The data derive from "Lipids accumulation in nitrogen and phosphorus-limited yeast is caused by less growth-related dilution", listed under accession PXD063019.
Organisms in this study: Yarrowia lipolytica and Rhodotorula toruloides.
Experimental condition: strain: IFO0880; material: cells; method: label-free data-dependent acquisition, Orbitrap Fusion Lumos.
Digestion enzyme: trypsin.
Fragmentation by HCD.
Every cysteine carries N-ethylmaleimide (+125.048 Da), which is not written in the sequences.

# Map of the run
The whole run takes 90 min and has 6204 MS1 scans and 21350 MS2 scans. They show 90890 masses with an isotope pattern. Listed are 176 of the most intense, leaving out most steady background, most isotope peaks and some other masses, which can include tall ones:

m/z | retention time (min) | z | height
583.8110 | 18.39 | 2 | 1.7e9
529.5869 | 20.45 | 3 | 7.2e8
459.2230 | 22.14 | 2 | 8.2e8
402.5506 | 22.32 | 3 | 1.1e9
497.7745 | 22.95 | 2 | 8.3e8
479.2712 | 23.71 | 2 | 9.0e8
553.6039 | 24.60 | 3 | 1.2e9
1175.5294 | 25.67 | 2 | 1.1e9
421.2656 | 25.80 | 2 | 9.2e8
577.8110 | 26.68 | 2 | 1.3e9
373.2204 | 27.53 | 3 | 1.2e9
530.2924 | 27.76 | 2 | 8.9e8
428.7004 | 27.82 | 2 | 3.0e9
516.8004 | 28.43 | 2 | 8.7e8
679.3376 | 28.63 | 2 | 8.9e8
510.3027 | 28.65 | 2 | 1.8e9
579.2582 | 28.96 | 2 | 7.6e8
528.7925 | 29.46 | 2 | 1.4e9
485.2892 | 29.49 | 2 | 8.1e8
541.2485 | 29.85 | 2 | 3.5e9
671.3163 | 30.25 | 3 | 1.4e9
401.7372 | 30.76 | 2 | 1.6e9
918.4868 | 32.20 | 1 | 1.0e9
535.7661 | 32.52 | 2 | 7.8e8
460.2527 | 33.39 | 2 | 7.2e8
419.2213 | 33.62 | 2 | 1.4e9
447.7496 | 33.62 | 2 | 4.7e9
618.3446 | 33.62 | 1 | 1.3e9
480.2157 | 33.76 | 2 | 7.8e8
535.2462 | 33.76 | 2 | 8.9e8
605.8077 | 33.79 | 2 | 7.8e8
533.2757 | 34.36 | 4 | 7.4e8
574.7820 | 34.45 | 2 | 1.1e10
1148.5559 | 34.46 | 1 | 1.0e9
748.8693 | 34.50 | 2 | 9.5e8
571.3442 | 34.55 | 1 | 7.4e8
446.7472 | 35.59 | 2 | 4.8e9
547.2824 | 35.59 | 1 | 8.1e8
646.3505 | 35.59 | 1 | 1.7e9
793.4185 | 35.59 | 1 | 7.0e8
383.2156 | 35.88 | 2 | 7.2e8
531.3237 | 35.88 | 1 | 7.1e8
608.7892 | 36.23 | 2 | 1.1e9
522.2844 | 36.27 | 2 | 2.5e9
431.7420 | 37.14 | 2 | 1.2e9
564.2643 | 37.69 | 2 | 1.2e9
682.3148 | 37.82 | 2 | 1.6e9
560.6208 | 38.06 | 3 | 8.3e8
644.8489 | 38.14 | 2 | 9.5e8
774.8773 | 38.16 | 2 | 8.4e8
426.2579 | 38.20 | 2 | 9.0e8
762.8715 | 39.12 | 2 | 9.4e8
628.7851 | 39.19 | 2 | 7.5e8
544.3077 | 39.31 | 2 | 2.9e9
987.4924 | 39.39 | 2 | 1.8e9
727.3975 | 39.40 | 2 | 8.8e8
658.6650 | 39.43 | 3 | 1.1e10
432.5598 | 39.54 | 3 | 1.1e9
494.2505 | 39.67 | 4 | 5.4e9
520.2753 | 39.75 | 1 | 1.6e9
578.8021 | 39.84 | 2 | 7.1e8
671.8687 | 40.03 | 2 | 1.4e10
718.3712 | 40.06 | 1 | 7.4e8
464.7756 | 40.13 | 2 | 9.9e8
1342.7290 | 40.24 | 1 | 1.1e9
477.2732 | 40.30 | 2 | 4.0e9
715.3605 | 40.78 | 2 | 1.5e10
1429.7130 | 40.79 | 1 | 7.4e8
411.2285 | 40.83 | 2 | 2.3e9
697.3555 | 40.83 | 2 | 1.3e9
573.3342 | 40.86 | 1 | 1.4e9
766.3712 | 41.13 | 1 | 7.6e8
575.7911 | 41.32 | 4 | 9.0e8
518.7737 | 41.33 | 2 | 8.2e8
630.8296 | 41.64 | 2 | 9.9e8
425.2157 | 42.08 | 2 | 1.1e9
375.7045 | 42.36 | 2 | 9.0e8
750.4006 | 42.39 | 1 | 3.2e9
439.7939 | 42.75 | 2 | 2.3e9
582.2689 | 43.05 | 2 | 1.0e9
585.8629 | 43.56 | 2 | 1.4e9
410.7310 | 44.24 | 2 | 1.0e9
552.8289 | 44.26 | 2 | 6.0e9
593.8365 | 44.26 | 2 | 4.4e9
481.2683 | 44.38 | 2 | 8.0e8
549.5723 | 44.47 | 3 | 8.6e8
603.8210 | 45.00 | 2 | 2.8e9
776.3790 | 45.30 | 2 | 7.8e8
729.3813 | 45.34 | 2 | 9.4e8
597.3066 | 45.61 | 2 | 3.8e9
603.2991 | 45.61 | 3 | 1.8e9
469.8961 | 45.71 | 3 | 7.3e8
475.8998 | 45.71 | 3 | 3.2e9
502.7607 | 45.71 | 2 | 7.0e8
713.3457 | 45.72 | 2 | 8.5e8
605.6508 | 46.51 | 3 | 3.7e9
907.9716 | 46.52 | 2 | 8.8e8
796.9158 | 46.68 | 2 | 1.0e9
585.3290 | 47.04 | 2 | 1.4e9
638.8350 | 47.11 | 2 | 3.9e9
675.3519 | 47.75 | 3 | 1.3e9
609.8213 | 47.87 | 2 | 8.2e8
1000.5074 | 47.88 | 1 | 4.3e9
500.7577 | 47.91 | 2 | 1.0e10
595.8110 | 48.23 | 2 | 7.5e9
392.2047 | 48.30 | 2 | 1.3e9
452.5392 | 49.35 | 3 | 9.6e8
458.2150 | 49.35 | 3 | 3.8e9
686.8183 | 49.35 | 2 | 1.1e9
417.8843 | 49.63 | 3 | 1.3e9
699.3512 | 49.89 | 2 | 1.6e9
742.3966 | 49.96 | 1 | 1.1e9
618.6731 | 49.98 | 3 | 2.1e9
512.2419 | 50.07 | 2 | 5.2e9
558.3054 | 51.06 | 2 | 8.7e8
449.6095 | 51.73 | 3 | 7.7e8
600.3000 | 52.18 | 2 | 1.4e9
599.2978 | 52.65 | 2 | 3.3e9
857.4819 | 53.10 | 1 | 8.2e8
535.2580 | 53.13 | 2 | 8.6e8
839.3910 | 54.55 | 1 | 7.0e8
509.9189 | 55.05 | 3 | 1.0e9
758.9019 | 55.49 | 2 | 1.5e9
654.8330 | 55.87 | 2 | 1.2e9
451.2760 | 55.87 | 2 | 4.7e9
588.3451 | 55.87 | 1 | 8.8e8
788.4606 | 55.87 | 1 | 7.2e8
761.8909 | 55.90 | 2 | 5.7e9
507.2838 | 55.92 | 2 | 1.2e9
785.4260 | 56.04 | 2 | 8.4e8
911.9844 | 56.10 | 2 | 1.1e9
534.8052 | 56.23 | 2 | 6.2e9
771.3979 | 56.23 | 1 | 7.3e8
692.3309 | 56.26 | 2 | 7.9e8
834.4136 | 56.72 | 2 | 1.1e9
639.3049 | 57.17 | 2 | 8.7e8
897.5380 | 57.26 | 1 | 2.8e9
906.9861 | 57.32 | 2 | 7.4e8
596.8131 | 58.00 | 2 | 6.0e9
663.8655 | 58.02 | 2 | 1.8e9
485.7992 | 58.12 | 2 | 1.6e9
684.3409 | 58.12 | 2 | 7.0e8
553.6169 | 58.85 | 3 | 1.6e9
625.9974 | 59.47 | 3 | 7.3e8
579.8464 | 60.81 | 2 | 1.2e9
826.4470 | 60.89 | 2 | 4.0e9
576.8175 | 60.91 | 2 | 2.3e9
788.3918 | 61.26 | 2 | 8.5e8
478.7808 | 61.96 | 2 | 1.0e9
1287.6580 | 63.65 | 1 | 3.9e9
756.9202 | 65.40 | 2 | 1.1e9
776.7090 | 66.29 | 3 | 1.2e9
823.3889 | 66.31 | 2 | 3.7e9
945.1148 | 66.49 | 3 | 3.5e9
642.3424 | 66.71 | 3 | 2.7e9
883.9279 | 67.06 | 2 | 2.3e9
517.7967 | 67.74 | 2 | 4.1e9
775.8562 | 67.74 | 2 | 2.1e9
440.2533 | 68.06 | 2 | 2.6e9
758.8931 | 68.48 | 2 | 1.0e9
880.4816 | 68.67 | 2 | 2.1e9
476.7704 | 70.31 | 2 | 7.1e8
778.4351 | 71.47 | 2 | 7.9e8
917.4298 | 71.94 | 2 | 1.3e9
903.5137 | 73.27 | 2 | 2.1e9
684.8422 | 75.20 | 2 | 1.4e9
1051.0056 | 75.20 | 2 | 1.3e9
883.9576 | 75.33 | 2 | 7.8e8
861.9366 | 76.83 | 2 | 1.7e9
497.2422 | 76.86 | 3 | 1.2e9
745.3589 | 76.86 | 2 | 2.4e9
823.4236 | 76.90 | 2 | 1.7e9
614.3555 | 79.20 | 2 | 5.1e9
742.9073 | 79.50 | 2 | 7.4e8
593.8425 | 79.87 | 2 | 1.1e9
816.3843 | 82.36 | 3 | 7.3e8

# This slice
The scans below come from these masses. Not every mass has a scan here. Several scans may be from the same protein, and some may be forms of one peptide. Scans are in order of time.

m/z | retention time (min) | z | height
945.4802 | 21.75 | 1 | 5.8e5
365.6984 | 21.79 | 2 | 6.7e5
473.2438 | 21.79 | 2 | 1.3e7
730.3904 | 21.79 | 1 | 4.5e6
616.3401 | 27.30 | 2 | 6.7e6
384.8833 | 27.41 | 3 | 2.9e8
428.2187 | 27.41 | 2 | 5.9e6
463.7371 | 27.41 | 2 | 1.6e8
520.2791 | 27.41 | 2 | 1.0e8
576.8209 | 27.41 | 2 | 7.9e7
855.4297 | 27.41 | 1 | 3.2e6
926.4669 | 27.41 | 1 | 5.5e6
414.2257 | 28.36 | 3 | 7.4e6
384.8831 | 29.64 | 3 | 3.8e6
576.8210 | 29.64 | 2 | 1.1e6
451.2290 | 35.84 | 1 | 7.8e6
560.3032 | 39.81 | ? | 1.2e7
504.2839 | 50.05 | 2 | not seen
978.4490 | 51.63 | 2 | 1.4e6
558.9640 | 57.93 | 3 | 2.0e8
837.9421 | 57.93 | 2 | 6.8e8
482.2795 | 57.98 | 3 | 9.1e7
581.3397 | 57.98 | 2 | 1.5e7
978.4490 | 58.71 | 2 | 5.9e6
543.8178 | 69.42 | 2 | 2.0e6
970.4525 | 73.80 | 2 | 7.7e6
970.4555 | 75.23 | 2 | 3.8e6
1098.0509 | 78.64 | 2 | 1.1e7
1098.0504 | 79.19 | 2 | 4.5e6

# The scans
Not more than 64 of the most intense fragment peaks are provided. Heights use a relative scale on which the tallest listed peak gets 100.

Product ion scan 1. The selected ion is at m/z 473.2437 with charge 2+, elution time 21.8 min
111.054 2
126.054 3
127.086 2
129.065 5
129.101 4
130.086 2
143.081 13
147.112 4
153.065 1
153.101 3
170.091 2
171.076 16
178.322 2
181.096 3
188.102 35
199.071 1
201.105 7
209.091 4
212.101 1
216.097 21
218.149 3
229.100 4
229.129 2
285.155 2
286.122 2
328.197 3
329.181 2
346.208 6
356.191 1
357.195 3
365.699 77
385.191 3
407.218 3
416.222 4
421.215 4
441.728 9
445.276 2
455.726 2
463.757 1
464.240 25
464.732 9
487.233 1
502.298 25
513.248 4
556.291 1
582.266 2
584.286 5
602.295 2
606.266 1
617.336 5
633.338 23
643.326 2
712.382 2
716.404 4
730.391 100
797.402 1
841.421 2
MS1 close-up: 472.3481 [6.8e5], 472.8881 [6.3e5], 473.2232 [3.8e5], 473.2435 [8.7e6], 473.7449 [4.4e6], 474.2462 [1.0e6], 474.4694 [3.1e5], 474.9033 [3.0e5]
Proposed sequence: NTPMGVQAK, probability 0.99
Matched peaks: 147.112 y1; 218.149 y2; 346.208 y3; 445.276 y4; 502.298 y5; 633.338 y6; 730.391 y7; 365.699 y7^2+; 416.222 y8^2+; 216.097 b2; 129.101 y1-18; 130.086 y1-17; 328.197 y3-18; 329.181 y3-17; 407.218 y8-18^2+; 199.071 b2-17; 582.266 b6-18; 188.102 a2; 285.155 a3; 464.240 precursor-18^2+; 464.732 precursor-17^2+; 201.105 internal-PM-28; 229.100 internal-PM; 286.122 internal-PMG; 356.191 internal-GVQA; 385.191 internal-PMGV; 513.248 internal-PMGVQ; 584.286 internal-PMGVQA

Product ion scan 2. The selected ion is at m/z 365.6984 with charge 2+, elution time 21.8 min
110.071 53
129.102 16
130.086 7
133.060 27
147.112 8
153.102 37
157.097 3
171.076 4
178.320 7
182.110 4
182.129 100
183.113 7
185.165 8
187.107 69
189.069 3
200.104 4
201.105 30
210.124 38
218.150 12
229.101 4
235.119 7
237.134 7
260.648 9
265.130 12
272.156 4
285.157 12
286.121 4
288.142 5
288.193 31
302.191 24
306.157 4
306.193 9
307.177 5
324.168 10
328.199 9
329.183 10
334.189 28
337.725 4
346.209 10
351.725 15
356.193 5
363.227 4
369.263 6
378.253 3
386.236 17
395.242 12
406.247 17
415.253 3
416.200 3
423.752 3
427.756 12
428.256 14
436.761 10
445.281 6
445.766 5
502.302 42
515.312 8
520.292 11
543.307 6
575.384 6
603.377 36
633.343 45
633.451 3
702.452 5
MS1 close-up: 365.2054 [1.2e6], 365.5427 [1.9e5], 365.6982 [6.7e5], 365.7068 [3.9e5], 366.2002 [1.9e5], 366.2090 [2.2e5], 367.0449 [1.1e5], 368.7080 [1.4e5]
Against scan 1, this peptide measures about 215.09 Da lighter. The two peak together, so the shorter may have broken off the longer in the ion source. The peaks in common include scan 1's y1, y2, y3, y4, y5 and y6.
Proposed sequence: PMGVQAK, probability 0.99
Matched peaks: 147.112 y1; 218.150 y2; 346.209 y3; 445.281 y4; 502.302 y5; 633.343 y6; 229.101 b2; 286.121 b3; 129.102 y1-18; 130.086 y1-17; 328.199 y3-18; 329.183 y3-17; 428.256 y4-17; 201.105 a2; 285.157 internal-GVQ; 356.193 internal-GVQA; 416.200 internal-MGVQ

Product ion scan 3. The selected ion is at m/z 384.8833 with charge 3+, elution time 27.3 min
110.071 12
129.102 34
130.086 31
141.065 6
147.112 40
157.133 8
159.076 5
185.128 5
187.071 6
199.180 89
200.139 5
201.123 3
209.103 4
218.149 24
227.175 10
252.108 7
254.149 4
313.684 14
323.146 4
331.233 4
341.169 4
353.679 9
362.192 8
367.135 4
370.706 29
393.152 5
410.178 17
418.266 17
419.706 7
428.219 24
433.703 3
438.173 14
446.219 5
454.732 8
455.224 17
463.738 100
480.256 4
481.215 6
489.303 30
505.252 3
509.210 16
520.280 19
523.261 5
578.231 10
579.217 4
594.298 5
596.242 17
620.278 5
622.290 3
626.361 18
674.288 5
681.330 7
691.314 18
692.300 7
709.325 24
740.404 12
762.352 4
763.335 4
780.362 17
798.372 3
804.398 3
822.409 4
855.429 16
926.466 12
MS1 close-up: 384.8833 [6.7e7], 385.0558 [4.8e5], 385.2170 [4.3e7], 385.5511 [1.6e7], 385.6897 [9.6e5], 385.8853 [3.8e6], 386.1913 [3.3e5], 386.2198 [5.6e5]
Proposed sequence: LIADNHASLAK, probability 0.99
Matched peaks: 147.112 y1; 218.149 y2; 331.233 y3; 418.266 y4; 489.303 y5; 626.361 y6; 313.684 y6^2+; 740.404 y7; 370.706 y7^2+; 855.429 y8; 428.219 y8^2+; 926.466 y9; 463.738 y9^2+; 520.280 y10^2+; 227.175 b2; 822.409 b8; 129.102 y1-18; 130.086 y1-17; 200.139 y2-18; 201.123 y2-17; 362.192 y7-17^2+; 419.706 y8-17^2+; 454.732 y9-18^2+; 455.224 y9-17^2+; 804.398 b8-18; 199.180 a2; 141.065 internal-AS-18; 157.133 internal-IA-28; 159.076 internal-AS; 185.128 internal-IA; 187.071 internal-AD; 209.103 internal-HA; 252.108 internal-NH; 323.146 internal-NHA; 367.135 internal-DNH; 410.178 internal-NHAS; 438.173 internal-ADNH; 110.071 immonium H

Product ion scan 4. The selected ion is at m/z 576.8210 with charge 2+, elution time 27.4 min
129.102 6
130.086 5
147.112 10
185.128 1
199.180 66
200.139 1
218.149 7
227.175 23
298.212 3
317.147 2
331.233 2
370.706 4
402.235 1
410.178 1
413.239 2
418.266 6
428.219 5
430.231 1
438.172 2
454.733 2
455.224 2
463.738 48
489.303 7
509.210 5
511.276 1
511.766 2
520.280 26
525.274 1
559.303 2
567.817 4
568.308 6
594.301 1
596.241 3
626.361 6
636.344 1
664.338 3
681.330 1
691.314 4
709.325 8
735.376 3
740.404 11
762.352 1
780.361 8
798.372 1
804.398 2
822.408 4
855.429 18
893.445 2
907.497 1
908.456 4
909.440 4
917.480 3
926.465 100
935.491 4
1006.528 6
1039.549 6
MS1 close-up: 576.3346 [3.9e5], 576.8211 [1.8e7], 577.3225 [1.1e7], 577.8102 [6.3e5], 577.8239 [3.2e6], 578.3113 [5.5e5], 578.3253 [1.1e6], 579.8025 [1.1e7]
Same neutral mass as scan 3, at another charge and at about the same time. Shared peaks include scan 3's y6, y7, y7^2+, y8, y8^2+, y9, y9^2+ and y10^2+.
Proposed sequence: LIADNHASLAK, probability 0.99
Matched peaks: 147.112 y1; 218.149 y2; 331.233 y3; 418.266 y4; 489.303 y5; 626.361 y6; 740.404 y7; 370.706 y7^2+; 855.429 y8; 428.219 y8^2+; 926.465 y9; 463.738 y9^2+; 1039.549 y10; 520.280 y10^2+; 227.175 b2; 298.212 b3; 413.239 b4; 664.338 b6; 735.376 b7; 822.408 b8; 935.491 b9; 1006.528 b10; 129.102 y1-18; 130.086 y1-17; 200.139 y2-18; 908.456 y9-18; 909.440 y9-17; 454.733 y9-18^2+; 455.224 y9-17^2+; 511.276 y10-18^2+; 511.766 y10-17^2+; 804.398 b8-18; 917.480 b9-18; 199.180 a2; 636.344 a6; 907.497 a9; 567.817 precursor-18^2+; 568.308 precursor-17^2+; 185.128 internal-IA; 410.178 internal-NHAS; 438.172 internal-ADNH

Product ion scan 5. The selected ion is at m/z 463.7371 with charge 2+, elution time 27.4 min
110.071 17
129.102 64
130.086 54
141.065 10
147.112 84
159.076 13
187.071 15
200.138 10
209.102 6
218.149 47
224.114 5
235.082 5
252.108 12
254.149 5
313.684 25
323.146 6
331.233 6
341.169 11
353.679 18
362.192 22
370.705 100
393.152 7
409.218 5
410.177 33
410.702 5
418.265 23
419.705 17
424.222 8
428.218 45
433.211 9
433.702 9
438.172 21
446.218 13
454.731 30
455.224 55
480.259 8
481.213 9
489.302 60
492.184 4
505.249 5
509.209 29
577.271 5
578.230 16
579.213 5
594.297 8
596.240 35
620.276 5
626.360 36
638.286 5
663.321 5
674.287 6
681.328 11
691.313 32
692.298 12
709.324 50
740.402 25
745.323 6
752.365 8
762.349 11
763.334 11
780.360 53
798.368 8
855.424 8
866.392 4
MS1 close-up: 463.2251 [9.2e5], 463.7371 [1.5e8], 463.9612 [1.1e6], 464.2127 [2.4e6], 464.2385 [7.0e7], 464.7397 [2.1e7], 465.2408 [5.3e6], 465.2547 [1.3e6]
Against scan 4, the neutral mass is about 226.17 Da lighter. The two peak together, so the shorter may have broken off the longer in the ion source. Recurring here: scan 4's y3, y4, y5, y6, y7, y7^2+, y8 and y8^2+. Moved by the same mass: that scan's b4 to 187.071 (b2 here), b6 to 438.172 (b4 here), b7 to 509.209 (b5 here), b8 to 596.240 (b6 here), b9 to 709.324 (b7 here).
Proposed sequence: ADNHASLAK, probability 0.99
Matched peaks: 147.112 y1; 218.149 y2; 331.233 y3; 418.265 y4; 489.302 y5; 626.360 y6; 313.684 y6^2+; 740.402 y7; 370.705 y7^2+; 855.424 y8; 428.218 y8^2+; 187.071 b2; 438.172 b4; 509.209 b5; 596.240 b6; 709.324 b7; 780.360 b8; 129.102 y1-18; 130.086 y1-17; 200.138 y2-18; 362.192 y7-17^2+; 419.705 y8-17^2+; 492.184 b5-17; 578.230 b6-18; 579.213 b6-17; 691.313 b7-18; 692.298 b7-17; 762.349 b8-18; 763.334 b8-17; 159.076 a2; 410.177 a4; 481.213 a5; 681.328 a7; 752.365 a8; 454.731 precursor-18^2+; 455.224 precursor-17^2+; 209.102 internal-HA; 224.114 internal-NH-28; 252.108 internal-NH; 323.146 internal-NHA; 409.218 internal-HASL; 110.071 immonium H

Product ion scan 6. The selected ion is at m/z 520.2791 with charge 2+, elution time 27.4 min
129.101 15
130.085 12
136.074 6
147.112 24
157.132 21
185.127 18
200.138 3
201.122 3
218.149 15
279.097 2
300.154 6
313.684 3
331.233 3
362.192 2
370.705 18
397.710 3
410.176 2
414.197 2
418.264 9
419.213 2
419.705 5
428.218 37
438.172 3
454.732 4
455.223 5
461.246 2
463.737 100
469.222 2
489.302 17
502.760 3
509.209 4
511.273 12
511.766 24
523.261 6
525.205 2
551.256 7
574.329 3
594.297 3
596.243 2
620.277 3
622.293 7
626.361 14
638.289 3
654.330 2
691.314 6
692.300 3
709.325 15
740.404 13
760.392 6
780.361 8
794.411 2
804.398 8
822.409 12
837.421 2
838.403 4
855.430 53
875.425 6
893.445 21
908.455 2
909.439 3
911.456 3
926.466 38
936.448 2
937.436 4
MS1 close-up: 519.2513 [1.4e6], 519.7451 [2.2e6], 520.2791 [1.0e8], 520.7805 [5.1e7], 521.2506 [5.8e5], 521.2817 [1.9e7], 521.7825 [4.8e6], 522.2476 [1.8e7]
Relative to scan 4, this peptide measures about 113.08 Da lighter. The two peak together, so the shorter may have broken off the longer in the ion source. Recurring here: that scan's y5, y6, y7, y7^2+, y8, y8^2+, y9 and y9^2+. Shifted by that mass: scan 4's b3 to 185.127 (b2 here), b4 to 300.154 (b3 here), b6 to 551.256 (b5 here), b7 to 622.293 (b6 here), b8 to 709.325 (b7 here).
Proposed sequence: IADNHASLAK, probability 0.99
Matched peaks: 147.112 y1; 218.149 y2; 331.233 y3; 418.264 y4; 489.302 y5; 626.361 y6; 313.684 y6^2+; 740.404 y7; 370.705 y7^2+; 855.430 y8; 428.218 y8^2+; 926.466 y9; 463.737 y9^2+; 185.127 b2; 300.154 b3; 414.197 b4; 551.256 b5; 622.293 b6; 709.325 b7; 822.409 b8; 893.445 b9; 129.101 y1-18; 130.085 y1-17; 200.138 y2-18; 201.122 y2-17; 362.192 y7-17^2+; 837.421 y8-18; 838.403 y8-17; 419.213 y8-18^2+; 419.705 y8-17^2+; 908.455 y9-18; 909.439 y9-17; 454.732 y9-18^2+; 455.223 y9-17^2+; 691.314 b7-18; 692.300 b7-17; 804.398 b8-18; 157.132 a2; 523.261 a5; 594.297 a6; 794.411 a8; 511.273 precursor-18^2+; 511.766 precursor-17^2+; 410.176 internal-NHAS; 438.172 internal-ADNH

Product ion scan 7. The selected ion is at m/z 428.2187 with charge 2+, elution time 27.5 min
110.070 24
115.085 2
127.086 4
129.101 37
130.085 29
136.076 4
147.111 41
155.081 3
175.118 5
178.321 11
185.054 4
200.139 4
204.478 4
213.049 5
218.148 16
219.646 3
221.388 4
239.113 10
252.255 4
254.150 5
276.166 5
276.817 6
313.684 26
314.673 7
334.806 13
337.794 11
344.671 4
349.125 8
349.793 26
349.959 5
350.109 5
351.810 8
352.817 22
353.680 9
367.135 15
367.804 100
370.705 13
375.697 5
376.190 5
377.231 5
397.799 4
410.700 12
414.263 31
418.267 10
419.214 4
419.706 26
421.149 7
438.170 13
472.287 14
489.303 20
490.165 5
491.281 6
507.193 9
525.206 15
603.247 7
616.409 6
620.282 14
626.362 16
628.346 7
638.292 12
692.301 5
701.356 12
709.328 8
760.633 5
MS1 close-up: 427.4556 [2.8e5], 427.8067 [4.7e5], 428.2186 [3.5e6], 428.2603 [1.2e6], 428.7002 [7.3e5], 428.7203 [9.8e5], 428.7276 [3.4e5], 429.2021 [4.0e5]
Relative to scan 5, the neutral mass is about 71.04 Da lighter. The two peak together, so the shorter may have broken off the longer in the ion source. Recurring here: that scan's y1, y2, y4, y5, y6, y6^2+ and y7^2+. Moved by the same mass: scan 5's b4 to 367.135 (b3 here), b5 to 438.170 (b4 here), b6 to 525.206 (b5 here), b7 to 638.292 (b6 here), b8 to 709.328 (b7 here).
Proposed sequence: DNHASLAK, probability 0.99
Matched peaks: 147.111 y1; 218.148 y2; 418.267 y4; 489.303 y5; 626.362 y6; 313.684 y6^2+; 370.705 y7^2+; 367.135 b3; 438.170 b4; 525.206 b5; 638.292 b6; 709.328 b7; 129.101 y1-18; 130.085 y1-17; 200.139 y2-18; 213.049 b2-17; 349.125 b3-18; 350.109 b3-17; 421.149 b4-17; 507.193 b5-18; 620.282 b6-18; 692.301 b7-17; 419.214 precursor-18^2+; 419.706 precursor-17^2+; 110.070 immonium H

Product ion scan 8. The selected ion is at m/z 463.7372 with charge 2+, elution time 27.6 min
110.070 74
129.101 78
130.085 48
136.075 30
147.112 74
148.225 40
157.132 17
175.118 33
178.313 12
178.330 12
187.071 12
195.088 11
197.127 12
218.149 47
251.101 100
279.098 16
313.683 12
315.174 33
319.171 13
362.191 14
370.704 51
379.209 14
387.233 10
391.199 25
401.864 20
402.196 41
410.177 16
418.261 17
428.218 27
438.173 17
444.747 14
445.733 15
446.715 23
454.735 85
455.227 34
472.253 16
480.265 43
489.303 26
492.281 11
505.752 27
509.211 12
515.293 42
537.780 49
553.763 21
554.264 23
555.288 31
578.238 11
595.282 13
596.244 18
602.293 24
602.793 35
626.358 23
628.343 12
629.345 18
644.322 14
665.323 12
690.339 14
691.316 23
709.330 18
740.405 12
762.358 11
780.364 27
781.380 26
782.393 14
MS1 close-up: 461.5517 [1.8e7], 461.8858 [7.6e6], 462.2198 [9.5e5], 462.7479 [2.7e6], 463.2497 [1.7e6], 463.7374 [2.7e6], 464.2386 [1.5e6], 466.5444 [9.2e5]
The same precursor as scan 5 and at about the same time. Recurring here: scan 5's y2, y4, y5, y6, y6^2+, y7, y7^2+ and y8^2+.
Proposed sequence: ADNHASLAK, probability 0.99
Matched peaks: 147.112 y1; 218.149 y2; 418.261 y4; 489.303 y5; 626.358 y6; 313.683 y6^2+; 740.405 y7; 370.704 y7^2+; 428.218 y8^2+; 187.071 b2; 438.173 b4; 509.211 b5; 596.244 b6; 709.330 b7; 780.364 b8; 129.101 y1-18; 130.085 y1-17; 362.191 y7-17^2+; 578.238 b6-18; 691.316 b7-18; 762.358 b8-18; 410.177 a4; 454.735 precursor-18^2+; 455.227 precursor-17^2+; 110.070 immonium H

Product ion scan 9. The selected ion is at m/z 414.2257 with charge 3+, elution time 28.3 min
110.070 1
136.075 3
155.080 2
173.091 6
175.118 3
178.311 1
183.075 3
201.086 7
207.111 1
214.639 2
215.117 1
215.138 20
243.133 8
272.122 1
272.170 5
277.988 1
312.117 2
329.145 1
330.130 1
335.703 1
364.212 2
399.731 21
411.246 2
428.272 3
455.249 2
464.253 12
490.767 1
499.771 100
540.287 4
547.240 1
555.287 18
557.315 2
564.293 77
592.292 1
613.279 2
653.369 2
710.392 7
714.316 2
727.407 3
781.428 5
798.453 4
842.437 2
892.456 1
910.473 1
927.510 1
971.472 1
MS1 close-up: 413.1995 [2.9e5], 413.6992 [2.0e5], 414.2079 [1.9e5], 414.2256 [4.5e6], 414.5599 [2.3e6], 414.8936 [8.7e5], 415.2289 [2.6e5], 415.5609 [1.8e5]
Proposed sequence: IEAEAGLERPR, probability 0.99
Matched peaks: 175.118 y1; 272.170 y2; 428.272 y3; 214.639 y3^2+; 557.315 y4; 335.703 y5^2+; 727.407 y6; 364.212 y6^2+; 798.453 y7; 399.731 y7^2+; 927.510 y8; 464.253 y8^2+; 499.771 y9^2+; 564.293 y10^2+; 243.133 b2; 411.246 y3-17; 540.287 y4-17; 653.369 y5-17; 710.392 y6-17; 781.428 y7-17; 910.473 y8-17; 455.249 y8-18^2+; 490.767 y9-18^2+; 555.287 y10-18^2+; 215.138 a2; 173.091 internal-EA-28; 183.075 internal-EA-18; 201.086 internal-EA; 272.122 internal-AEA; 312.117 internal-EAE-18; 329.145 internal-AEAG; 330.130 internal-EAE

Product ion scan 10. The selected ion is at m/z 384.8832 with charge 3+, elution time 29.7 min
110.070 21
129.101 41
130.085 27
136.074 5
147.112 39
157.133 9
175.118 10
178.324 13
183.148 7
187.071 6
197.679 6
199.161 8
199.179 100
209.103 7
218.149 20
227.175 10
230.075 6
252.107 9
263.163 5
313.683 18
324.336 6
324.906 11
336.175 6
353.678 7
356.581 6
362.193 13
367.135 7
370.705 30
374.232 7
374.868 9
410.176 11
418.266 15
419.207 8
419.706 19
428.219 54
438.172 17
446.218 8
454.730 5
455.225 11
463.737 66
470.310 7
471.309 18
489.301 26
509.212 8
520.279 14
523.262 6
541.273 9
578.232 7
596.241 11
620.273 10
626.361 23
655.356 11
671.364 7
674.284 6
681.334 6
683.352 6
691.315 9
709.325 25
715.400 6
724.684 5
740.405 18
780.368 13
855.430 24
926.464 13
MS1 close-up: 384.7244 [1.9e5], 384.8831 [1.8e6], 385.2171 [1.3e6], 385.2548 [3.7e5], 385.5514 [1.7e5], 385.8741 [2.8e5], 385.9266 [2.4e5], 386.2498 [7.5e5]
The same precursor as scan 3, but 2 min later. Shared peaks include that scan's y6^2+, y7, y7^2+, y8, y8^2+, y9, y9^2+ and y10^2+.
Proposed sequence: LIADNHASLAK, probability 0.99
Matched peaks: 147.112 y1; 218.149 y2; 418.266 y4; 489.301 y5; 626.361 y6; 313.683 y6^2+; 740.405 y7; 370.705 y7^2+; 855.430 y8; 428.219 y8^2+; 926.464 y9; 463.737 y9^2+; 520.279 y10^2+; 227.175 b2; 129.101 y1-18; 130.085 y1-17; 362.193 y7-17^2+; 419.706 y8-17^2+; 454.730 y9-18^2+; 455.225 y9-17^2+; 199.179 a2; 187.071 internal-AD; 209.103 internal-HA; 230.075 internal-DN; 252.107 internal-NH; 367.135 internal-DNH; 410.176 internal-NHAS; 438.172 internal-ADNH; 110.070 immonium H

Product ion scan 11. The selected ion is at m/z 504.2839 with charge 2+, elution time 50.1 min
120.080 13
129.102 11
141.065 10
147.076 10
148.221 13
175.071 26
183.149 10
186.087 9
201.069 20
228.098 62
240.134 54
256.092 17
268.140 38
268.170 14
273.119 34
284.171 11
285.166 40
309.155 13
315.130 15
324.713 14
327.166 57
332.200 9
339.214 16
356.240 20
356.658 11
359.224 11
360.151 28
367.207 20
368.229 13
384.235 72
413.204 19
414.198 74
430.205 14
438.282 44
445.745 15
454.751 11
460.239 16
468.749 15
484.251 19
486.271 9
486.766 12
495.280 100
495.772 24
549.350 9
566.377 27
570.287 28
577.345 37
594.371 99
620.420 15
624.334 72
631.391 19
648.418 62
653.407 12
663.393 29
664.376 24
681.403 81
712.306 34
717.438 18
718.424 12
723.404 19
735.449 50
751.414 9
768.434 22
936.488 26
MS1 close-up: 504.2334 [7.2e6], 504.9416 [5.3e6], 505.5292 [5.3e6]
Proposed sequence: unidentified

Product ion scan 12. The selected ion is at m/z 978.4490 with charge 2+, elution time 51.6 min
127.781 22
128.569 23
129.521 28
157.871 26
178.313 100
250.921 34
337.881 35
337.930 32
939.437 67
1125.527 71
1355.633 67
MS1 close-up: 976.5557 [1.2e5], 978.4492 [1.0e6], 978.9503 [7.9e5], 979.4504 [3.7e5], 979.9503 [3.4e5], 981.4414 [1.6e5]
Proposed sequence: ASSQVQETWSTM[Oxidation]GQLMR, probability 0.35; or ASSQVQETWSTMGQLM[Oxidation]R, probability 0.25; or something unlisted, probability 0.40
Matched peaks for the leading candidate: 939.437 y8; 1125.527 y9; 1355.633 y11

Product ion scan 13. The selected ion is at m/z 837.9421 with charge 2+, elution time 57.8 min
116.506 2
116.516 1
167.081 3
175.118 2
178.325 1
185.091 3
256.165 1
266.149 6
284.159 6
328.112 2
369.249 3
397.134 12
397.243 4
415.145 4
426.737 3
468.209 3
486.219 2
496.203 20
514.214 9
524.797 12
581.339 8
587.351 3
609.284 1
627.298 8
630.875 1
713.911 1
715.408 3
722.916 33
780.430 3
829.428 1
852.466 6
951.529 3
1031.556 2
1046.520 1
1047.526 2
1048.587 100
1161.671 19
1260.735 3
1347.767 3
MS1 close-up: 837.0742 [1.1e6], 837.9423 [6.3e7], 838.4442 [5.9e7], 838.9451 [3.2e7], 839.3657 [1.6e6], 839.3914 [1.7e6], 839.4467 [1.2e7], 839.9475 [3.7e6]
Proposed sequence: DDPSVIPVHQGILER, probability 0.99
Matched peaks: 175.118 y1; 587.351 y5; 715.408 y6; 852.466 y7; 426.737 y7^2+; 951.529 y8; 1048.587 y9; 524.797 y9^2+; 1161.671 y10; 581.339 y10^2+; 1260.735 y11; 630.875 y11^2+; 1347.767 y12; 722.916 y13^2+; 780.430 y14^2+; 328.112 b3; 415.145 b4; 514.214 b5; 627.298 b6; 1031.556 y9-17; 713.911 y13-18^2+; 397.134 b4-18; 496.203 b5-18; 609.284 b6-18; 486.219 a5; 829.428 precursor-17^2+; 167.081 internal-PS-18; 185.091 internal-PS; 266.149 internal-PSV-18; 284.159 internal-PSV; 397.243 internal-PSVI

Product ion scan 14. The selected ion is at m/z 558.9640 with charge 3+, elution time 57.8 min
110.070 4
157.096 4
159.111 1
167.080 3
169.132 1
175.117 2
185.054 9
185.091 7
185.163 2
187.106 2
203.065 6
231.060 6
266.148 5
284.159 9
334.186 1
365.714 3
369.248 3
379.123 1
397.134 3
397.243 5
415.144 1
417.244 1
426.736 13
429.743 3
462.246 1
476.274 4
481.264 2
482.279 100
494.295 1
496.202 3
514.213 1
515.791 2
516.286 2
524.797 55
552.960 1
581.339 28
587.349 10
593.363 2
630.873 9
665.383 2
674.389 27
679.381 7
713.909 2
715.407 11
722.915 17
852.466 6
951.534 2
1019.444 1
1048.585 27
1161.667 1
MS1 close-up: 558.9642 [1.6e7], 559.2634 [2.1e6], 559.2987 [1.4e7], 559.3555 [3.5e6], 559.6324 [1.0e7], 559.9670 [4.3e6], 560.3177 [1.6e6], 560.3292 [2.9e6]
Same neutral mass as scan 13, at another charge and at about the same time. The peaks in common include that scan's y7^2+, y8, y9, y9^2+, y10, y10^2+, y11^2+ and y13^2+.
Proposed sequence: DDPSVIPVHQGILER, probability 0.99
Matched peaks: 175.117 y1; 417.244 y3; 587.349 y5; 715.407 y6; 852.466 y7; 426.736 y7^2+; 951.534 y8; 476.274 y8^2+; 1048.585 y9; 524.797 y9^2+; 1161.667 y10; 581.339 y10^2+; 630.873 y11^2+; 674.389 y12^2+; 722.915 y13^2+; 482.279 y13^3+; 231.060 b2; 415.144 b4; 514.213 b5; 515.791 y9-18^2+; 516.286 y9-17^2+; 665.383 y12-18^2+; 713.909 y13-18^2+; 397.134 b4-18; 496.202 b5-18; 203.065 a2; 552.960 precursor-18^3+; 157.096 internal-PS-28; 159.111 internal-SV-28; 167.080 internal-PS-18; 185.091 internal-PS; 187.106 internal-SV; 266.148 internal-PSV-18; 284.159 internal-PSV; 334.186 internal-PVH; 397.243 internal-PSVI; 462.246 internal-PVHQ; 494.295 internal-PSVIP; 593.363 internal-PSVIPV; 110.070 immonium H

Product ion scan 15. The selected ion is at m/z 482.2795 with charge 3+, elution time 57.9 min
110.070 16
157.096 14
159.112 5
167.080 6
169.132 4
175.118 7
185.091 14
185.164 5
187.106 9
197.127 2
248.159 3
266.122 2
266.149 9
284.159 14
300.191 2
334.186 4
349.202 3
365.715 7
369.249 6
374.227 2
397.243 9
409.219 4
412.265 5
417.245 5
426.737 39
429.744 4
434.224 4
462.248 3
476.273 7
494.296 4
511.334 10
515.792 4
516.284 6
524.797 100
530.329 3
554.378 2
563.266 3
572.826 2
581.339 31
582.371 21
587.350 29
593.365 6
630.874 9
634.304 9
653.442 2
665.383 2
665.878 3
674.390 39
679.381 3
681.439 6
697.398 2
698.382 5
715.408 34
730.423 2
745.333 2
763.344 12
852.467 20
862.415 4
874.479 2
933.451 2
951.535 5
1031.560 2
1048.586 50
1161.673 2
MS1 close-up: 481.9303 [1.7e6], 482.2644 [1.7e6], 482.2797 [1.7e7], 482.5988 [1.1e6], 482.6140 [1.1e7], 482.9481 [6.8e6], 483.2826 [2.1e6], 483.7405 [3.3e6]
Against scan 13, the neutral mass is about 230.05 Da lighter. Shared peaks include scan 13's y7, y7^2+, y8, y9, y9^2+, y10, y10^2+ and y11^2+. Moved by the same mass: that scan's b4 to 185.091 (b2 here), b5 to 284.159 (b3 here), b6 to 397.243 (b4 here).
Proposed sequence: PSVIPVHQGILER, probability 0.99
Matched peaks: 175.118 y1; 417.245 y3; 530.329 y4; 587.350 y5; 715.408 y6; 852.467 y7; 426.737 y7^2+; 951.535 y8; 476.273 y8^2+; 1048.586 y9; 524.797 y9^2+; 1161.673 y10; 581.339 y10^2+; 630.874 y11^2+; 674.390 y12^2+; 185.091 b2; 284.159 b3; 397.243 b4; 494.296 b5; 593.365 b6; 730.423 b7; 365.715 b7^2+; 429.744 b8^2+; 697.398 y6-18; 698.382 y6-17; 349.202 y6-18^2+; 1031.560 y9-17; 515.792 y9-18^2+; 516.284 y9-17^2+; 572.826 y10-17^2+; 665.383 y12-18^2+; 665.878 y12-17^2+; 167.080 b2-18; 266.149 b3-18; 157.096 a2; 369.249 a4; 159.112 internal-SV-28; 169.132 internal-PV-28; 187.106 internal-SV; 197.127 internal-PV; 266.122 internal-HQ; 300.191 internal-SVI; 334.186 internal-PVH; 462.248 internal-PVHQ; 110.070 immonium H

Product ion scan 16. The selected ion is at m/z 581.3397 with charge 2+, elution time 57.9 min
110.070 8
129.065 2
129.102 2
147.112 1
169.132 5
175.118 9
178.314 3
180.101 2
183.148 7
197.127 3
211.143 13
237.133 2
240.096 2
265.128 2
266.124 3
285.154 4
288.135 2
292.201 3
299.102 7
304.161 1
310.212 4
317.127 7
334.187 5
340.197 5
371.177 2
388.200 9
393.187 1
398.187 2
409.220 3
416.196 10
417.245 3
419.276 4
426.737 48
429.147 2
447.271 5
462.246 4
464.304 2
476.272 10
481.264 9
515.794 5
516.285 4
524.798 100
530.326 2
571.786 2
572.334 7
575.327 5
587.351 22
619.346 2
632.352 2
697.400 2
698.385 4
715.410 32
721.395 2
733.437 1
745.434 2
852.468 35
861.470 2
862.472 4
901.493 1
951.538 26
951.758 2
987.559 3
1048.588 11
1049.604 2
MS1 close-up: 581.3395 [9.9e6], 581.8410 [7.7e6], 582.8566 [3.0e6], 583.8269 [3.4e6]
Relative to scan 15, this peptide measures about 283.15 Da lighter. The two peak together, so the shorter may have broken off the longer in the ion source. The peaks in common include scan 15's y5, y6, y7, y7^2+, y8, y8^2+, y9 and y9^2+. Shifted by that mass: scan 15's b5 to 211.143 (b2 here), b6 to 310.212 (b3 here), b7 to 447.271 (b4 here).
Proposed sequence: IPVHQGILER, probability 0.99
Matched peaks: 175.118 y1; 304.161 y2; 417.245 y3; 530.326 y4; 587.351 y5; 715.410 y6; 852.468 y7; 426.737 y7^2+; 951.538 y8; 476.272 y8^2+; 1048.588 y9; 524.798 y9^2+; 211.143 b2; 310.212 b3; 447.271 b4; 575.327 b5; 632.352 b6; 745.434 b7; 987.559 b9; 697.400 y6-18; 698.385 y6-17; 515.794 y9-18^2+; 516.285 y9-17^2+; 292.201 b3-18; 183.148 a2; 419.276 a4; 572.334 precursor-18^2+; 169.132 internal-PV-28; 197.127 internal-PV; 237.133 internal-VH; 266.124 internal-HQ; 334.187 internal-PVH; 462.246 internal-PVHQ; 110.070 immonium H

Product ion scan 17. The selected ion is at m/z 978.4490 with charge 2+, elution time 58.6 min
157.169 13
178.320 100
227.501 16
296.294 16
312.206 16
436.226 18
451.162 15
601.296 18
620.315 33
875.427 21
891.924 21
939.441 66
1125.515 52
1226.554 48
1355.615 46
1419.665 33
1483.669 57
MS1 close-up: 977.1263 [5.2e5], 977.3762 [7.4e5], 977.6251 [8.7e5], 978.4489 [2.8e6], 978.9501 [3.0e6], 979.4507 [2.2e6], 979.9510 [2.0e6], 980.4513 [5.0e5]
Proposed sequence: ASSQVQETWSTMGQLM[Oxidation]R, probability 0.85; or ASSQVQETWSTM[Oxidation]GQLMR, probability 0.05
Matched peaks for the leading candidate: 620.315 y5; 939.441 y8; 1125.515 y9; 1226.554 y10; 1355.615 y11; 1483.669 y12; 601.296 b6; 1419.665 y12-64

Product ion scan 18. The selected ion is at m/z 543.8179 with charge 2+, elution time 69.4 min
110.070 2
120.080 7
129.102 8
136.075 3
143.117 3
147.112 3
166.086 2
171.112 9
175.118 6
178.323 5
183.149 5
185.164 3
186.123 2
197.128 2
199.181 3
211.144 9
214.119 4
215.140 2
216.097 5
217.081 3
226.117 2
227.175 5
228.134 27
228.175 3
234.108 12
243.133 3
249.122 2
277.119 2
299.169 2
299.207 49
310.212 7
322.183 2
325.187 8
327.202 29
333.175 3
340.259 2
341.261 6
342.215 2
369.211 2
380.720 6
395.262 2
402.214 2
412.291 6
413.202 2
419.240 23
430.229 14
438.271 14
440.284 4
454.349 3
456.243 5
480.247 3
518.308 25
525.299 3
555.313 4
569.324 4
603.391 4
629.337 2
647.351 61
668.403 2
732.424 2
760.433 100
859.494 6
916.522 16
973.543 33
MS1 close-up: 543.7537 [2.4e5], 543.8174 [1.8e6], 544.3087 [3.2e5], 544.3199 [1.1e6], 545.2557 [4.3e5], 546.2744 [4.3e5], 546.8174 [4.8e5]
Proposed sequence: LGGVIQ[Deamidated]VPFR, probability 0.99
Matched peaks: 175.118 y1; 322.183 y2; 419.240 y3; 518.308 y4; 647.351 y5; 760.433 y6; 380.720 y6^2+; 859.494 y7; 916.522 y8; 973.543 y9; 171.112 b2; 228.134 b3; 327.202 b4; 440.284 b5; 569.324 b6; 668.403 b7; 402.214 y3-17; 143.117 a2; 299.207 a4; 412.291 a5; 197.128 internal-VP; 214.119 internal-GGV; 215.140 internal-IQ[Deamidated]-28; 243.133 internal-IQ[Deamidated]; 120.080 immonium F

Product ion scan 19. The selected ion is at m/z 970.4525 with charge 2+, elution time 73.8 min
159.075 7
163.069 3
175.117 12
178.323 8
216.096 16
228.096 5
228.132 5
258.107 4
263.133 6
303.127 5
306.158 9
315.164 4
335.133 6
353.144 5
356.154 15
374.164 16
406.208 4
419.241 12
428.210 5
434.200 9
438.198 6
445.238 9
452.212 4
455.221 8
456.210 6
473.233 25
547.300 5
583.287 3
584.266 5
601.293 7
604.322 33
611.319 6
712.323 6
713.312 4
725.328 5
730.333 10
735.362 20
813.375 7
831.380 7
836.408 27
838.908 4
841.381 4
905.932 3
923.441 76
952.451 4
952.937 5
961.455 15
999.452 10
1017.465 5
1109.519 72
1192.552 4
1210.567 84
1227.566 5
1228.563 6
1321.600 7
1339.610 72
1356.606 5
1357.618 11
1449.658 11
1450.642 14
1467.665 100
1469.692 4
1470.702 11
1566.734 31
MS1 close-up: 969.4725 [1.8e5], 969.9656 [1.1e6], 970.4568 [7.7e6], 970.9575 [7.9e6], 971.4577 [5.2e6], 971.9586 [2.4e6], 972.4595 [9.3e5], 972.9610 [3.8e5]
Compared with scan 17, this peptide measures about 15.99 Da lighter. Shared peaks include scan 17's b6. Moved by the same mass: scan 17's y5 to 604.322, y8 to 923.441, y9 to 1109.519, y10 to 1210.567, y11 to 1339.610.
Proposed sequence: ASSQVQETWSTMGQLMR, probability 0.99
Matched peaks: 175.117 y1; 306.158 y2; 419.241 y3; 547.300 y4; 604.322 y5; 735.362 y6; 836.408 y7; 923.441 y8; 1109.519 y9; 1210.567 y10; 1339.610 y11; 1467.665 y12; 1566.734 y13; 159.075 b2; 374.164 b4; 473.233 b5; 601.293 b6; 730.333 b7; 831.380 b8; 1017.465 b9; 1192.552 y10-18; 1321.600 y11-18; 1449.658 y12-18; 1450.642 y12-17; 725.328 y12-18^2+; 228.096 b3-18; 356.154 b4-18; 455.221 b5-18; 456.210 b5-17; 583.287 b6-18; 584.266 b6-17; 712.323 b7-18; 713.312 b7-17; 813.375 b8-18; 999.452 b9-18; 445.238 a5; 216.096 internal-SQ; 228.132 internal-QV; 258.107 internal-QE; 303.127 internal-SSQ; 315.164 internal-SQV

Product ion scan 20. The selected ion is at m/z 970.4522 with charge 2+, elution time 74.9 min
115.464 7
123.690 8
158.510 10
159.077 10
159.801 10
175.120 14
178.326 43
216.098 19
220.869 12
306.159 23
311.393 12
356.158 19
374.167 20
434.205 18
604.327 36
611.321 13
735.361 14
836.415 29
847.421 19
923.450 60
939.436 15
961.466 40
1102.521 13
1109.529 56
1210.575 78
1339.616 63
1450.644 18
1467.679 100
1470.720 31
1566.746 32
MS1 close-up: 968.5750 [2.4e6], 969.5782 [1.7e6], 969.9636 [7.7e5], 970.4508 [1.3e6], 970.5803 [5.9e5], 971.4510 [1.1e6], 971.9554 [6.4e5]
The same precursor as scan 19. Recurring here: scan 19's y6, y7, y8, y9, y10, y11, y12 and y13.
Proposed sequence: ASSQVQETWSTMGQLMR, probability 0.99
Matched peaks: 175.120 y1; 306.159 y2; 604.327 y5; 735.361 y6; 836.415 y7; 923.450 y8; 1109.529 y9; 1210.575 y10; 1339.616 y11; 1467.679 y12; 1566.746 y13; 159.077 b2; 374.167 b4; 1450.644 y12-17; 356.158 b4-18; 216.098 internal-SQ

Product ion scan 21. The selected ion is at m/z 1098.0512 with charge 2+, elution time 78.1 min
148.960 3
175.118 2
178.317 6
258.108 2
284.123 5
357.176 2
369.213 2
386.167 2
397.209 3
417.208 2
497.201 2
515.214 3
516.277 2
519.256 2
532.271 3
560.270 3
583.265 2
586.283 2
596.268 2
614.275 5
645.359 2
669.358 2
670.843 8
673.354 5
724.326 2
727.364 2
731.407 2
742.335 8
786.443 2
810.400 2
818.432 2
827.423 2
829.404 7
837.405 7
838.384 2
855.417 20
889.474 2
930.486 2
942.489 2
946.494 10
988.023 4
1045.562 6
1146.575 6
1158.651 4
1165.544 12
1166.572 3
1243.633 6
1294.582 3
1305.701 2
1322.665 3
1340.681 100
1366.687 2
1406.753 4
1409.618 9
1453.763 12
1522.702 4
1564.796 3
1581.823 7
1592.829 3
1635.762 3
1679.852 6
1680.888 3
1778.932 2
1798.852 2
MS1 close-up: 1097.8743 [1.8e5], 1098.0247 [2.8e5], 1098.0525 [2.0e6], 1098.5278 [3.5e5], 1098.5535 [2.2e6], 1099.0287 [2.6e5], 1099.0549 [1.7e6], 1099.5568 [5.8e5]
Proposed sequence: AGEGAEVQLPPGFLPAEEVER, probability 0.99
Matched peaks: 175.118 y1; 532.271 y4; 829.404 y7; 942.489 y8; 1146.575 y10; 1243.633 y11; 1340.681 y12; 670.843 y12^2+; 1453.763 y13; 1581.823 y14; 1680.888 y15; 258.108 b3; 386.167 b5; 515.214 b6; 614.275 b7; 742.335 b8; 855.417 b9; 1366.687 b14; 1322.665 y12-18; 1564.796 y14-17; 497.201 b6-18; 596.268 b7-18; 724.326 b8-18; 837.405 b9-18; 838.384 b9-17; 586.283 a7; 827.423 a9; 357.176 internal-EVQ

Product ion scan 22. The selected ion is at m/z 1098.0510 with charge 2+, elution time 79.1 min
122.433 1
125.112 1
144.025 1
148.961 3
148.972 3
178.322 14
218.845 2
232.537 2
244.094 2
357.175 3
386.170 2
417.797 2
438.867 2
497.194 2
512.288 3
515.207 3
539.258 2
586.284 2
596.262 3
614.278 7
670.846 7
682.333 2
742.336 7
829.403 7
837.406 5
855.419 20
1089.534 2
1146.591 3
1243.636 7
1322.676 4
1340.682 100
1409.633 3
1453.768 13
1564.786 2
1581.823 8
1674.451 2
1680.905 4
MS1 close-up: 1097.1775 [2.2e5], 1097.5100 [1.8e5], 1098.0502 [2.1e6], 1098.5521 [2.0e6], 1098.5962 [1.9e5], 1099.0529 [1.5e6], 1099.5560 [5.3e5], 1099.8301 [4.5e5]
The same precursor as scan 21. Shared peaks include scan 21's y7, y10, y11, y12, y12^2+, y13, y14 and y15.
Proposed sequence: AGEGAEVQLPPGFLPAEEVER, probability 0.90
Matched peaks: 829.403 y7; 1146.591 y10; 1243.636 y11; 1340.682 y12; 670.846 y12^2+; 1453.768 y13; 1581.823 y14; 1680.905 y15; 386.170 b5; 515.207 b6; 614.278 b7; 742.336 b8; 855.419 b9; 1322.676 y12-18; 1564.786 y14-17; 497.194 b6-18; 596.262 b7-18; 837.406 b9-18; 586.284 a7; 1089.534 precursor-17^2+; 244.094 internal-GEG; 357.175 internal-EVQ; 512.288 internal-PPGFL

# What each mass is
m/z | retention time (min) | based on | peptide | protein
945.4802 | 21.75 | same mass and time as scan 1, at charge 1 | NTPMGVQAK | PH domain containing protein (A0A511KQV2)
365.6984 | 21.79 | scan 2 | PMGVQAK | PH domain containing protein (A0A511KQV2)
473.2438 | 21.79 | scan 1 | NTPMGVQAK | PH domain containing protein (A0A511KQV2)
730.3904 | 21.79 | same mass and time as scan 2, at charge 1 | PMGVQAK | PH domain containing protein (A0A511KQV2)
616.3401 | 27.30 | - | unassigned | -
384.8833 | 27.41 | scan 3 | LIADNHASLAK | PH domain containing protein (A0A511KQV2)
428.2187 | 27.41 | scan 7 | DNHASLAK | PH domain containing protein (A0A511KQV2)
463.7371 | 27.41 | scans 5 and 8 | ADNHASLAK | PH domain containing protein (A0A511KQV2)
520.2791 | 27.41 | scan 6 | IADNHASLAK | PH domain containing protein (A0A511KQV2)
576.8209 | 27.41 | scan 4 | LIADNHASLAK | PH domain containing protein (A0A511KQV2)
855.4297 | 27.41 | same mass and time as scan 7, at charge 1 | DNHASLAK | PH domain containing protein (A0A511KQV2)
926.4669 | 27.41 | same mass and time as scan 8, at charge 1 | ADNHASLAK | PH domain containing protein (A0A511KQV2)
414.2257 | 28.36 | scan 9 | IEAEAGLERPR | Proteophosphoglycan ppg4 (A0A0K3CJA1)
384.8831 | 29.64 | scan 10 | LIADNHASLAK | PH domain containing protein (A0A511KQV2)
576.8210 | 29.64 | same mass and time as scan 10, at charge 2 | LIADNHASLAK | PH domain containing protein (A0A511KQV2)
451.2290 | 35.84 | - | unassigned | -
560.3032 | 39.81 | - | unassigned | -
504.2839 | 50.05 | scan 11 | unassigned | -
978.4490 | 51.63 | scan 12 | ASSQVQETWSTM[Oxidation]GQLMR (only a guess) | PH domain containing protein (A0A511KQV2), if the peptide is right
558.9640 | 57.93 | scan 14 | DDPSVIPVHQGILER | PH domain containing protein (A0A511KQV2)
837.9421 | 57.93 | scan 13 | DDPSVIPVHQGILER | PH domain containing protein (A0A511KQV2)
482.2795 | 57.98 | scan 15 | PSVIPVHQGILER | PH domain containing protein (A0A511KQV2)
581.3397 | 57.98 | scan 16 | IPVHQGILER | PH domain containing protein (A0A511KQV2)
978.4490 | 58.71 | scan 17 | ASSQVQETWSTMGQLM[Oxidation]R (site uncertain) | PH domain containing protein (A0A511KQV2)
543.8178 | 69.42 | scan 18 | LGGVIQ[Deamidated]VPFR | PH domain containing protein (A0A511KQV2)
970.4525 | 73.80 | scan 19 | ASSQVQETWSTMGQLMR | PH domain containing protein (A0A511KQV2)
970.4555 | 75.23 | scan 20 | ASSQVQETWSTMGQLMR | PH domain containing protein (A0A511KQV2)
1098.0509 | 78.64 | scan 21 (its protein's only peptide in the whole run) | AGEGAEVQLPPGFLPAEEVER | Uncharacterized protein (A0A2S9ZXR5) (rests on one peptide)
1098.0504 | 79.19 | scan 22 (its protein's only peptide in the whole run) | AGEGAEVQLPPGFLPAEEVER | Uncharacterized protein (A0A2S9ZXR5) (rests on one peptide)

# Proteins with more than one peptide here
- Scans 1, 2, 3, 4, 5, 6, 7, 8, 10, 13, 14, 15, 16, 17, 18, 19 and 20: 11 peptides of PH domain containing protein (Rt10032_c25g6774, A0A511KQV2). These scans cover residues 85-94, 118-128, 186-194, 254-270 and 307-321 of its 640 residues. Scan 12 may belong here too.